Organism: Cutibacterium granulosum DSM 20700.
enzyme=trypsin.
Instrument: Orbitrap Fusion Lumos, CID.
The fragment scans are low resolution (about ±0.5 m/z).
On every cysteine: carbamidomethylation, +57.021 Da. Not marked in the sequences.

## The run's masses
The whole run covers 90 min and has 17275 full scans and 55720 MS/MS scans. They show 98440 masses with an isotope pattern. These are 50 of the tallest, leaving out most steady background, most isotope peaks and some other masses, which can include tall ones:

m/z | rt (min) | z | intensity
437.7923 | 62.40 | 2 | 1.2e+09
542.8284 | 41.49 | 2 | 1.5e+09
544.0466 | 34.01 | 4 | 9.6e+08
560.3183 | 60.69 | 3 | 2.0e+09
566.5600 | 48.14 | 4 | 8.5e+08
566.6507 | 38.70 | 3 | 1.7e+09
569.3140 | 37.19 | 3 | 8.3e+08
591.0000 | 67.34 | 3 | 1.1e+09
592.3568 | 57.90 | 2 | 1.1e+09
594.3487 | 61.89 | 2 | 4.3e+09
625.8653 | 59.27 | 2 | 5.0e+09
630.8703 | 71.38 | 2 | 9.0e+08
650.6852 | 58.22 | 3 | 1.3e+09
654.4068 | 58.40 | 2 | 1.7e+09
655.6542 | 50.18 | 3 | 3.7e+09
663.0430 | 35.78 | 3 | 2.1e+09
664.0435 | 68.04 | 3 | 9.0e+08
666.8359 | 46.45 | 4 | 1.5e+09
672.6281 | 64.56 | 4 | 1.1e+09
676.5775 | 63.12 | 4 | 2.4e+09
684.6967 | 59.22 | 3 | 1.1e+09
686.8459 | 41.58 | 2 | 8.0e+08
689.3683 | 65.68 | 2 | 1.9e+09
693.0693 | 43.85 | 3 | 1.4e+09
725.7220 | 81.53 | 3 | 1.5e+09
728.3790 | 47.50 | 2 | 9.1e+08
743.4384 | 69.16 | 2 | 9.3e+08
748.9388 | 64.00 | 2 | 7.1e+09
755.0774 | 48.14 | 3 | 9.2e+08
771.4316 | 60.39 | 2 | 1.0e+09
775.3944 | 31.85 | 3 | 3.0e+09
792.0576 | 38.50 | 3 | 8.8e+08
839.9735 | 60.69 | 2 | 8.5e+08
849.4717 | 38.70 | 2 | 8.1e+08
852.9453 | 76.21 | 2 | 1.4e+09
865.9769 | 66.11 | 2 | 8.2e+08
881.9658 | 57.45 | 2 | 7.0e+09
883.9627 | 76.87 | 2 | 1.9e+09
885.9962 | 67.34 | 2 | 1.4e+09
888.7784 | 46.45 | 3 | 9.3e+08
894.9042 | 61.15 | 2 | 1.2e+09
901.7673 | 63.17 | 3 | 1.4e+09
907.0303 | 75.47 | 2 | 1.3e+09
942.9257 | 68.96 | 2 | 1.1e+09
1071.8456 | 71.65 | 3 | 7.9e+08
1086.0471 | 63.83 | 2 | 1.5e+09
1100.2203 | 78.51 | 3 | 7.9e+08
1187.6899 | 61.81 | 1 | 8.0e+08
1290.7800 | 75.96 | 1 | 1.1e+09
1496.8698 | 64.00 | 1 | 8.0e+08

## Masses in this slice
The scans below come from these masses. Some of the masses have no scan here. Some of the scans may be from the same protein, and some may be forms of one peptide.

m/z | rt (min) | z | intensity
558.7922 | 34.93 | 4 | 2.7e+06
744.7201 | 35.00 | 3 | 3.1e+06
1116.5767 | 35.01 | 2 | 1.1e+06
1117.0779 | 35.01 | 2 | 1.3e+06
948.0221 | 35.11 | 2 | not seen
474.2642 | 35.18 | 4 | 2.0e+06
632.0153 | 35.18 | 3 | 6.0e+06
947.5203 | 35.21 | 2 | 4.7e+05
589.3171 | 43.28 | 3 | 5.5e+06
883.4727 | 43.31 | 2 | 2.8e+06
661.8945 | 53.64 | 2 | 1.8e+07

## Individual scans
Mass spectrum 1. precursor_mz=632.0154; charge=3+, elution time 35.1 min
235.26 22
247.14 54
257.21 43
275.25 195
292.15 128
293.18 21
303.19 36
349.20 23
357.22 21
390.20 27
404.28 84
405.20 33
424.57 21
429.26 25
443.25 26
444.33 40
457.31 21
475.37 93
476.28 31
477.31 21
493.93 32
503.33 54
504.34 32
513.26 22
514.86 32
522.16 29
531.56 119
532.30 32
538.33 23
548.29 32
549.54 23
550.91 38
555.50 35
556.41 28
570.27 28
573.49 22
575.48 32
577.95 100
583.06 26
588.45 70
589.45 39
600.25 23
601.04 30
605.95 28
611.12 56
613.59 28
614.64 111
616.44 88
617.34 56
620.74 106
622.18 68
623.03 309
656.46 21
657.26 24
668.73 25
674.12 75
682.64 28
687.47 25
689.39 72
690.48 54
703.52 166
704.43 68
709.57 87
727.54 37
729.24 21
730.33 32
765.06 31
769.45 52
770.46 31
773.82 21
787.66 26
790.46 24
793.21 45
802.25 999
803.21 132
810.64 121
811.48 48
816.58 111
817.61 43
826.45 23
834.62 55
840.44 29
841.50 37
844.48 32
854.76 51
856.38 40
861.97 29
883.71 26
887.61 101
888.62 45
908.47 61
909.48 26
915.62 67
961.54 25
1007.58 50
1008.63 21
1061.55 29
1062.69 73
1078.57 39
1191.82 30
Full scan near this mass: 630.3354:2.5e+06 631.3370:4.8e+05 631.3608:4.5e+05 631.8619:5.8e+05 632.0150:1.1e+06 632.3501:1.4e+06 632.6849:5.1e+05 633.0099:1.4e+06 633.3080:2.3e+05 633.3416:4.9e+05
Fragment assignments: 275.25: y2, 292.15: b2, 349.20: b3, 503.33: y4, 548.29: b5, 616.44: y5, 703.52: y6, 704.43: y6+i, 709.57: y14^2, 802.25: y16^2, 810.64: b16^2, 816.58: y7, 817.61: y7+i, 887.61: y8, 888.62: y8+i, 908.47: b9, 909.48: b9+i, 1007.58: b10, 1008.63: b10+i, 1078.57: b11
Candidate: YKGQAGSSEVALSLLDKK (firm, 99%)

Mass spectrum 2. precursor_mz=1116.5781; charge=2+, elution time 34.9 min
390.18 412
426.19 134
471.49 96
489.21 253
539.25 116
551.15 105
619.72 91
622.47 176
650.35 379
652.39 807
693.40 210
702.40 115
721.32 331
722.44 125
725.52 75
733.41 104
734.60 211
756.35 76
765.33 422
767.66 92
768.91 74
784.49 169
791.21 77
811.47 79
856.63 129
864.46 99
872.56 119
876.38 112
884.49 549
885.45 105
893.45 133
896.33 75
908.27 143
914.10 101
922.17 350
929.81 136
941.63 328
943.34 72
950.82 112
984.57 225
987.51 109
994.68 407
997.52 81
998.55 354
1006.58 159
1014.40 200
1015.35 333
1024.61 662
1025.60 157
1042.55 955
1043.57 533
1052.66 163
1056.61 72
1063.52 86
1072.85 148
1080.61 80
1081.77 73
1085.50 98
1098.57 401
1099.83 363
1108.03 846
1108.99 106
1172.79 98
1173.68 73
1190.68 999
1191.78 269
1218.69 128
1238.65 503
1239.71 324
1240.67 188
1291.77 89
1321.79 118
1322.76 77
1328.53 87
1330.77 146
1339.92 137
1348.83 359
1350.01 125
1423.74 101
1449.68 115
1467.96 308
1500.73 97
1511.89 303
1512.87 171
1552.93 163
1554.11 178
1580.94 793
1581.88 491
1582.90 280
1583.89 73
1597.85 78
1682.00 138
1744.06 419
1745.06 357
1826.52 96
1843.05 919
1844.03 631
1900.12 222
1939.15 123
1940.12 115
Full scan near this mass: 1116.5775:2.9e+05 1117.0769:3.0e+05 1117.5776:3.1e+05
Fragment assignments: 390.18: y4, 489.21: y5, 551.15: b4, 622.47: a5, 650.35: b5, 652.39: y6, 693.40: a6, 721.32: b6, 722.44: b6+i, 725.52: b13-H2O^2, 734.60: b13^2, 756.35: y14^2, 765.33: y7, 791.21: b14^2, 856.63: a7, 872.56: b15^2, 884.49: b7, 885.45: b7+i, 893.45: y8, 922.17: b16^2, 941.63: b8, 994.68: y9, 1015.35: b18^2, 1024.61: b9-H2O, 1042.55: b9, 1043.57: b9+i, 1108.03: precursor-H2O^2, 1190.68: y11, 1191.78: y11+i, 1238.65: b11, 1239.71: b11+i, 1291.77: y12, 1321.79: b12-H2O, 1330.77: y13-H2O, 1348.83: y13, 1350.01: y13+i, 1449.68: b13-H2O, 1467.96: b13, 1511.89: y14, 1512.87: y14+i, 1580.94: b14, 1581.88: b14+i, 1682.00: y16, 1744.06: b15, 1745.06: b15+i, 1843.05: b16, 1844.03: b16+i, 1900.12: b17, 1939.15: y18, 1940.12: y18+i
Candidate: RHEQVAYGTPVTQIYVGEGK (firm, 99%)

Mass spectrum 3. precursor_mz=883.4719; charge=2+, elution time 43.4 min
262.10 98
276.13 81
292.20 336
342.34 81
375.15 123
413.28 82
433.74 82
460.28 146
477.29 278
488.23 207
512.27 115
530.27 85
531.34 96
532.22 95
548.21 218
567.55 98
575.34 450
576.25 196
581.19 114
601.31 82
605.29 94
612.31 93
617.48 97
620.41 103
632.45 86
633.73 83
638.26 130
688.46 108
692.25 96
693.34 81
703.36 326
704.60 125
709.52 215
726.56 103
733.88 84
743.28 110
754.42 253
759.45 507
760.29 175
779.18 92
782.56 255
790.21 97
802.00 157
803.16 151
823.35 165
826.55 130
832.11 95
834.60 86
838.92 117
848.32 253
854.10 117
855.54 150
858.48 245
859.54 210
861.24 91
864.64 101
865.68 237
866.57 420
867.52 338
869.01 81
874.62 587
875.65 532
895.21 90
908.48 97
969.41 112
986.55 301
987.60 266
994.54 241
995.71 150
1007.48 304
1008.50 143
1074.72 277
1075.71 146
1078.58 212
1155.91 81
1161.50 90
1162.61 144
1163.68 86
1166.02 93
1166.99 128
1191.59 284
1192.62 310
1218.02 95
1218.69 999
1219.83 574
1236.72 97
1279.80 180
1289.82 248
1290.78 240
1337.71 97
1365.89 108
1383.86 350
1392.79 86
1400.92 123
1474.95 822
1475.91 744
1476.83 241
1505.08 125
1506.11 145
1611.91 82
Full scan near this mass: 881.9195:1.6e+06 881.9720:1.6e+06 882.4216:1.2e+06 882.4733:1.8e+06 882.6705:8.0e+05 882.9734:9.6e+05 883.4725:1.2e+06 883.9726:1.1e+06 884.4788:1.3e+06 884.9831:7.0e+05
Against scan 1, this peptide measures about 128.10 Da lighter. Recurring here: scan 1's b2, b5, b9, b10 and b11. Shifted by that mass: scan 1's y4 to 375.15 (y3 here), y5 to 488.23 (y4 here), y6 to 575.34 (y5 here), y7 to 688.46 (y6 here), y8 to 759.45 (y7 here).
Fragment assignments: 262.10: y2, 292.20: b2, 375.15: y3, 460.28: b4-NH3, 477.29: b4, 488.23: y4, 530.27: b5-H2O, 531.34: b5-NH3, 548.21: b5, 575.34: y5, 576.25: y5+i, 605.29: b6, 688.46: y6, 692.25: b7, 709.52: y14^2, 759.45: y7, 760.29: y7+i, 858.48: y8, 874.62: precursor-H2O^2, 908.48: b9, 987.60: y9, 1007.48: b10, 1008.50: b10+i, 1074.72: y10, 1075.71: y10+i, 1078.58: b11, 1191.59: b12, 1218.69: y12, 1219.83: y12+i, 1289.82: y13, 1290.78: y13+i, 1474.95: y15, 1475.91: y15+i
Candidate: YKGQAGSSEVALSLLDK (firm, 99%)

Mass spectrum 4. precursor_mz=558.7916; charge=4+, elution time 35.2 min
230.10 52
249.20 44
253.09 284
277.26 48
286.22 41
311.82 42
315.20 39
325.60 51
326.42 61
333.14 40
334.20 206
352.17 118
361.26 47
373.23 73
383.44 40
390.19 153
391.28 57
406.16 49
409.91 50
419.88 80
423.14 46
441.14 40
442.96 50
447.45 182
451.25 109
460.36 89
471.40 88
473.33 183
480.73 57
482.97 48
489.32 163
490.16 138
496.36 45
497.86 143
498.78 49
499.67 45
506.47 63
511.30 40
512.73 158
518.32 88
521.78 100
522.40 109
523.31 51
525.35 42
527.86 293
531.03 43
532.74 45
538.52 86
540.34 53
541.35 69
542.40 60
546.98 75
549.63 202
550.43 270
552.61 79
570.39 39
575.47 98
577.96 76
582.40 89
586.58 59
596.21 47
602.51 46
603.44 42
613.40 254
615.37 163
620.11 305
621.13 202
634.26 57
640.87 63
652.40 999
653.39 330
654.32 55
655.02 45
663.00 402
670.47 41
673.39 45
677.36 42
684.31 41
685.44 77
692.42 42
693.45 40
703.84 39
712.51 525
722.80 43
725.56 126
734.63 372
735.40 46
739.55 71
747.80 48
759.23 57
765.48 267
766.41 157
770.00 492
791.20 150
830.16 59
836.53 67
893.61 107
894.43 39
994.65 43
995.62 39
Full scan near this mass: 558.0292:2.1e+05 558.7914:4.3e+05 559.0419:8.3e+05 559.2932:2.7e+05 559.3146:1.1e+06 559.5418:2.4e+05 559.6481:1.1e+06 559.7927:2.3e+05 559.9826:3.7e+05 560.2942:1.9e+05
Same neutral mass as scan 2, in a different charge state and at about the same time. Shared peaks include scan 2's b13^2, b14^2, y4, y5, y6, y7, y8 and y9.
Fragment assignments: 333.14: y3, 390.19: y4, 391.28: y4+i, 447.45: y8^2 or b12^3, 471.40: b8^2 or y5-H2O, 489.32: y5, 497.86: y9^2, 527.86: b14^3, 538.52: y10-H2O^2, 615.37: b16^3, 620.11: b11^2, 652.40: y6, 653.39: y6+i, 725.56: b13-H2O^2, 734.63: b13^2, 765.48: y7, 766.41: y7+i, 791.20: b14^2, 893.61: y8, 894.43: y8+i, 994.65: y9
Candidate: RHEQVAYGTPVTQIYVGEGK (firm, 99%)

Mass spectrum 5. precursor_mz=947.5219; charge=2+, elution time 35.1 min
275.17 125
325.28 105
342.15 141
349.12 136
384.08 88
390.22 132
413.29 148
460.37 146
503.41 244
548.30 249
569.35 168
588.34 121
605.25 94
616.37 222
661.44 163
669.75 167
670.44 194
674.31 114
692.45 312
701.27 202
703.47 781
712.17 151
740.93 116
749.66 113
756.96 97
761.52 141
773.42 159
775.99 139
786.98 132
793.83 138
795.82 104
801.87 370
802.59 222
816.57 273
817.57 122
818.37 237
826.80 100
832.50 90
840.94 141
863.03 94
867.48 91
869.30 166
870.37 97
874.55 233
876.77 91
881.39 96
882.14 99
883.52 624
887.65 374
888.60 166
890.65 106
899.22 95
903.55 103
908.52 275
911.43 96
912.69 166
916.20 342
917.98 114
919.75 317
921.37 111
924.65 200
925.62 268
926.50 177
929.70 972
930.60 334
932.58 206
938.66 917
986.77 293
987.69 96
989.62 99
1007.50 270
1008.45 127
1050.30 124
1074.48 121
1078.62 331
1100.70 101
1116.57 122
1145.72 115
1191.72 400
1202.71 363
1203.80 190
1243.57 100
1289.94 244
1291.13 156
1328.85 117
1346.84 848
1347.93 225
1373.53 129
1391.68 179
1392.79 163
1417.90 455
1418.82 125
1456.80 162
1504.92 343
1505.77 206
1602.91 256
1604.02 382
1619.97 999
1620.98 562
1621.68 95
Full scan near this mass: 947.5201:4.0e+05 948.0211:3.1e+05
Same neutral mass as scan 1, at another charge and at about the same time. The peaks in common include scan 1's b9, b10, b11, y4, y5, y6, y7 and y8.
Fragment assignments: 275.17: b2-NH3 or y2, 390.22: y3, 460.37: b4-NH3, 503.41: y4, 548.30: b5, 588.34: b6-NH3, 616.37: y5, 692.45: b7, 703.47: y6, 761.52: b8-H2O, 816.57: y7, 817.57: y7+i, 887.65: y8, 888.60: y8+i, 908.52: b9, 938.66: precursor-H2O^2, 986.77: y9, 987.69: y9+i, 989.62: b10-H2O, 1007.50: b10, 1008.45: b10+i, 1078.62: b11, 1191.72: b12, 1202.71: y11, 1203.80: y11+i, 1289.94: y12, 1291.13: y12+i, 1328.85: y13-H2O, 1346.84: y13, 1347.93: y13+i, 1417.90: y14, 1418.82: y14+i, 1504.92: b15, 1505.77: b15+i, 1602.91: y16 or b16-NH3, 1619.97: b16, 1620.98: b16+i
Candidate: YKGQAGSSEVALSLLDKK (firm, 98%)

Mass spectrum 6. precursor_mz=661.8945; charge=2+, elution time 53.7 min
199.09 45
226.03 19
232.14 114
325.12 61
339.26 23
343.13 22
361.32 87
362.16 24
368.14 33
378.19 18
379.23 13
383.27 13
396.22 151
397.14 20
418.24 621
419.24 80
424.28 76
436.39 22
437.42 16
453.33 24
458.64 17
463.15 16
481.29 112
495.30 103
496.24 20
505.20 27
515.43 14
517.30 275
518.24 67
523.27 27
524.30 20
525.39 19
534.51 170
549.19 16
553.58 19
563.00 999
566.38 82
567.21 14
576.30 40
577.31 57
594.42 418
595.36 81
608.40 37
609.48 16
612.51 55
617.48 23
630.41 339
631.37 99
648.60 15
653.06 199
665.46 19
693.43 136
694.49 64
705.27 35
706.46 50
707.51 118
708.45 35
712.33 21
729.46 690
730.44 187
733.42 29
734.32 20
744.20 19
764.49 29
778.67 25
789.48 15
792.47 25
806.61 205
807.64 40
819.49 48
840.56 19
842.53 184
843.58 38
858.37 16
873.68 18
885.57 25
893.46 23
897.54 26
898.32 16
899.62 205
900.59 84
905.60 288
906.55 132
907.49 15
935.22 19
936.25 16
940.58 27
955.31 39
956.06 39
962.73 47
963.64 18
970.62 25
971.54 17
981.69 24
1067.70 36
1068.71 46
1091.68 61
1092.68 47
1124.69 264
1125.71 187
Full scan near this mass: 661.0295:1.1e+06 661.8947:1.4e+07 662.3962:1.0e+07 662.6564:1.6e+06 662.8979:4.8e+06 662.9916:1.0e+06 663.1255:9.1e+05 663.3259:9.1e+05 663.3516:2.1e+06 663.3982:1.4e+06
Fragment assignments: 199.09: b2, 232.14: y2, 343.13: y3-H2O, 361.32: y3, 362.16: y3+i, 396.22: a5, 418.24: y4, 419.24: y4+i, 424.28: b5, 453.33: a6, 481.29: b6, 517.30: y5, 518.24: y5+i, 534.51: y11^2, 563.00: y12^2, 566.38: a7, 576.30: b7-H2O, 594.42: b7, 595.36: b7+i, 630.41: y6, 631.37: y6+i, 653.06: precursor-H2O^2, 693.43: b8, 694.49: b8+i, 729.46: y7, 730.44: y7+i, 806.61: b9, 807.64: b9+i, 842.53: y8, 843.58: y8+i, 899.62: y9, 900.59: y9+i, 905.60: b10, 906.55: b10+i, 962.73: b11, 963.64: b11+i, 970.62: y10, 971.54: y10+i, 1067.70: y11, 1091.68: b12, 1092.68: b12+i, 1124.69: y12, 1125.71: y12+i
Candidate: VVGPAGIVLVGEGR (firm, 99%)

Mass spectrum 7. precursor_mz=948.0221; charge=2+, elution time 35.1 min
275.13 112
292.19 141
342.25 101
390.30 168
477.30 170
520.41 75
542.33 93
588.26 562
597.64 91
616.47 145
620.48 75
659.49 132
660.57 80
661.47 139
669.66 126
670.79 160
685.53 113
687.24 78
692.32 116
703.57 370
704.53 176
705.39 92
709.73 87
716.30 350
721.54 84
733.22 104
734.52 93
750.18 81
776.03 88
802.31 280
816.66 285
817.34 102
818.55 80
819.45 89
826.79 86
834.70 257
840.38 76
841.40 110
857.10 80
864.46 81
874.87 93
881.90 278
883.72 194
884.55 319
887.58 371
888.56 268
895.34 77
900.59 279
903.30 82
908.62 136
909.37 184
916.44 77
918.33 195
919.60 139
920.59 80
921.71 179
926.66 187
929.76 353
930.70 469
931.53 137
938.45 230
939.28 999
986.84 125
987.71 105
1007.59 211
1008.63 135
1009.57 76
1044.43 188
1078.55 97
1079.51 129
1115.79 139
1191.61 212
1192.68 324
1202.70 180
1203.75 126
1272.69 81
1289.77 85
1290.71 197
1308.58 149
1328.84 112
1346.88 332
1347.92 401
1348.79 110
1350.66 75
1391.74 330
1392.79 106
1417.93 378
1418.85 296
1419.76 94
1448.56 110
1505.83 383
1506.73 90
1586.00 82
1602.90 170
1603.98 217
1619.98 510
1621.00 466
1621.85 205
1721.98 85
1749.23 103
Fragment assignments: 292.19: b2, 390.30: y3, 477.30: b4, 520.41: a5, 616.47: y5, 685.53: y6-H2O, 692.32: b7, 703.57: y6, 704.53: y6+i, 709.73: y14^2, 816.66: y7, 887.58: y8, 888.56: y8+i, 908.62: b9, 986.84: y9, 1007.59: b10, 1008.63: b10+i, 1078.55: b11, 1115.79: y10, 1191.61: b12, 1202.70: y11, 1203.75: y11+i, 1289.77: y12, 1328.84: y13-H2O, 1346.88: y13, 1391.74: b14, 1392.79: b14+i, 1417.93: y14, 1418.85: y14+i, 1586.00: y16-NH3, 1602.90: y16 or b16-NH3, 1619.98: b16, 1621.00: b16+i
Candidate: YKGQAGSSEVALSLLDKK at M+1 (firm, 99%)

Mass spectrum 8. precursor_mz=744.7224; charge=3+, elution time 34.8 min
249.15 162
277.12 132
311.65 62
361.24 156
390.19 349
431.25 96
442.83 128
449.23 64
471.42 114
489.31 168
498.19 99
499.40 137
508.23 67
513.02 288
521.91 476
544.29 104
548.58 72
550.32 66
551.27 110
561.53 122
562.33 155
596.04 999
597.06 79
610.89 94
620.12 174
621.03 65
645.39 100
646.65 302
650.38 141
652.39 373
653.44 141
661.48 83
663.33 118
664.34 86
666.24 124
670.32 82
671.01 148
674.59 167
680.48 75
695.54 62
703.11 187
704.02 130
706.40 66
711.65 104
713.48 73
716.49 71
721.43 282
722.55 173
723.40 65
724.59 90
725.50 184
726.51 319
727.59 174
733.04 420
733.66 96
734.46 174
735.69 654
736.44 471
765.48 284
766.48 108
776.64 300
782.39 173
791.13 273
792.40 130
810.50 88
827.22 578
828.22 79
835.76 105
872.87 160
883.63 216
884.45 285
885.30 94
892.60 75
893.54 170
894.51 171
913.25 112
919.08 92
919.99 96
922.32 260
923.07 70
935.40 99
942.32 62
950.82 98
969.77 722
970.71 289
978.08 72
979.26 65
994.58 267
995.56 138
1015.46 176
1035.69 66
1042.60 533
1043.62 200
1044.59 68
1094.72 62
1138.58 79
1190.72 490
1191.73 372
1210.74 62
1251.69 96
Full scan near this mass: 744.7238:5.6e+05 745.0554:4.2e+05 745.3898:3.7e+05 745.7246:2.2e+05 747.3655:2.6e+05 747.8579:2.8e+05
The same neutral mass as scan 2, at another charge and at about the same time. The peaks in common include scan 2's b16^2, y4, y5, y6, y7, y8, y9 and y11.
Fragment assignments: 361.24: b6^2, 390.19: y4, 442.83: b7^2, 471.42: b8^2, 489.31: y5, 521.91: b9^2, 551.27: b4, 561.53: b10-H2O^2, 596.04: y11^2, 610.89: b11-H2O^2, 620.12: b11^2, 646.65: y12^2, 650.38: b5, 652.39: y6, 653.44: y6+i, 661.48: b12-H2O^2, 670.32: b12^2, 721.43: b6, 722.55: b6+i, 725.50: b13-H2O^2, 734.46: b13^2, 765.48: y7, 766.48: y7+i, 791.13: b14^2, 884.45: b7, 885.30: b7+i, 893.54: y8, 922.32: b16^2, 950.82: b17^2, 969.77: y18^2, 994.58: y9, 995.56: y9+i, 1042.60: b9, 1190.72: y11, 1191.73: y11+i
Candidate: RHEQVAYGTPVTQIYVGEGK (firm, 99%)

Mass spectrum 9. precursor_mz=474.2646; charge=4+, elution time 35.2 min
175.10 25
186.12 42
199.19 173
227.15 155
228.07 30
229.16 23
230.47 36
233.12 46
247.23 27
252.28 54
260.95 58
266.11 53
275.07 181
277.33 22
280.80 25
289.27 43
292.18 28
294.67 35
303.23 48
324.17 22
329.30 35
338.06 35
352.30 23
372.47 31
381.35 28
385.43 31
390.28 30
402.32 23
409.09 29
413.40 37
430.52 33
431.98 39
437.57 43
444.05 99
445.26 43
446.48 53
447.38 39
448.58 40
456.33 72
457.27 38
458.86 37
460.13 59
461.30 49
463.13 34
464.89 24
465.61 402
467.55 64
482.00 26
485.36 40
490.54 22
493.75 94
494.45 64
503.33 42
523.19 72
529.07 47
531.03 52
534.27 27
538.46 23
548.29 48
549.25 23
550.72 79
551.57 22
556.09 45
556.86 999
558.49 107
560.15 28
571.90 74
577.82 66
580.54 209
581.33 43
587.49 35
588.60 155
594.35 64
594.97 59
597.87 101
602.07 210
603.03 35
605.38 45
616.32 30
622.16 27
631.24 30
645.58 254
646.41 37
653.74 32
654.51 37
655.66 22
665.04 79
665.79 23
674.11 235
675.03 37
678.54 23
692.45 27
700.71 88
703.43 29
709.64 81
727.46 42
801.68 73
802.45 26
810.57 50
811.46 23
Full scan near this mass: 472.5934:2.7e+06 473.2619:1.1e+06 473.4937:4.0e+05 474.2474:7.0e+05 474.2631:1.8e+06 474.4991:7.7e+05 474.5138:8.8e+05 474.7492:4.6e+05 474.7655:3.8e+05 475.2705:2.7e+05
Same neutral mass as scan 5, at another charge and at about the same time. The peaks in common include that scan's b5, y4, y5 and y6.
Fragment assignments: 275.07: y2 or b2-NH3, 292.18: b2, 493.75: y9^2, 503.33: y4, 548.29: b5, 549.25: b5+i, 558.49: y10^2, 602.07: y11^2, 605.38: b6, 616.32: y5, 645.58: y12^2, 674.11: y13^2, 703.43: y6, 709.64: y14^2
Candidate: YKGQAGSSEVALSLLDKK (firm, 99%)

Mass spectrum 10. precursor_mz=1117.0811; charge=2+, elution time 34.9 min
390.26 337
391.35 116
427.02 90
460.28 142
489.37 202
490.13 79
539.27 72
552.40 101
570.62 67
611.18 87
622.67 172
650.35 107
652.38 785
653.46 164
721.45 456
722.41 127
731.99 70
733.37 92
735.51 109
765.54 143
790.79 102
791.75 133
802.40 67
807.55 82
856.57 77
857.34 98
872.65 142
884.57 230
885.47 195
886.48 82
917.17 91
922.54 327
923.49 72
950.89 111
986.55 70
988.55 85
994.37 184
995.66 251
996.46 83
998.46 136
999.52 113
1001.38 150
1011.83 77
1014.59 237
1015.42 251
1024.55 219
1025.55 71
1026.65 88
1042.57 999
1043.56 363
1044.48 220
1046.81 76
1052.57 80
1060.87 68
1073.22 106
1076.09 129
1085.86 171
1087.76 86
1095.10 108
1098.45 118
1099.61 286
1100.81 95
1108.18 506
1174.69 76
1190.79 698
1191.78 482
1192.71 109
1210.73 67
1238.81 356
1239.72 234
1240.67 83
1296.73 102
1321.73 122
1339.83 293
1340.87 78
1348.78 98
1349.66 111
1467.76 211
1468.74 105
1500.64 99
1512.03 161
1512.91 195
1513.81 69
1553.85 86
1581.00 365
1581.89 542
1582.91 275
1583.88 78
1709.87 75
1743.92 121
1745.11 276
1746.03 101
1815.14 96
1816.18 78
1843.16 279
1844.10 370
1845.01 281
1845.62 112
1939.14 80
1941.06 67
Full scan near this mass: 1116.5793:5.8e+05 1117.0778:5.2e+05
Fragment assignments: 390.26: y4, 391.35: y4+i, 489.37: y5, 570.62: b10^2, 650.35: b5, 652.38: y6, 653.46: y6+i, 721.45: b6, 722.41: b6+i, 765.54: y7, 856.57: a7, 884.57: b7, 1014.59: a9, 1024.55: b9-H2O, 1042.57: b9, 1043.56: b9+i, 1190.79: y11, 1191.78: y11+i, 1210.73: a11, 1238.81: b11, 1239.72: b11+i, 1321.73: b12-H2O, 1339.83: b12, 1340.87: b12+i, 1348.78: y13, 1467.76: b13, 1468.74: b13+i, 1512.03: y14, 1581.00: b14, 1743.92: b15, 1843.16: b16, 1844.10: b16+i, 1939.14: y18
Candidate: RHEQVAYGTPVTQIYVGEGK at M+1 (firm, 98%)

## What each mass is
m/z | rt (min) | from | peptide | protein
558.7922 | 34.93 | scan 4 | RHEQVAYGTPVTQIYVGEGK | Membrane protein (U1EVR4)
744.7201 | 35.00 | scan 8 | RHEQVAYGTPVTQIYVGEGK | Membrane protein (U1EVR4)
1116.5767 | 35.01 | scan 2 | RHEQVAYGTPVTQIYVGEGK | Membrane protein (U1EVR4)
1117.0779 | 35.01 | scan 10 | RHEQVAYGTPVTQIYVGEGK at M+1 | Membrane protein (U1EVR4)
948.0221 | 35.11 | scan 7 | YKGQAGSSEVALSLLDKK at M+1 | Membrane protein (U1EVR4)
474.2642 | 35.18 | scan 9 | YKGQAGSSEVALSLLDKK | Membrane protein (U1EVR4)
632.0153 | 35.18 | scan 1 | YKGQAGSSEVALSLLDKK | Membrane protein (U1EVR4)
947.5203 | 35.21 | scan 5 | YKGQAGSSEVALSLLDKK | Membrane protein (U1EVR4)
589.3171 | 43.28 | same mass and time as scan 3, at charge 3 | YKGQAGSSEVALSLLDK | Membrane protein (U1EVR4)
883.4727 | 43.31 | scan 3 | YKGQAGSSEVALSLLDK | Membrane protein (U1EVR4)
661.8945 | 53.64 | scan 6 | VVGPAGIVLVGEGR | Membrane protein (U1EVR4)

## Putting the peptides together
- Scans 1, 2, 3, 4, 5, 6, 7, 8, 9 and 10: 4 peptides of Membrane protein (H641_07377, U1EVR4). These scans cover residues 110-127, 147-160 and 174-193 of its 255 residues.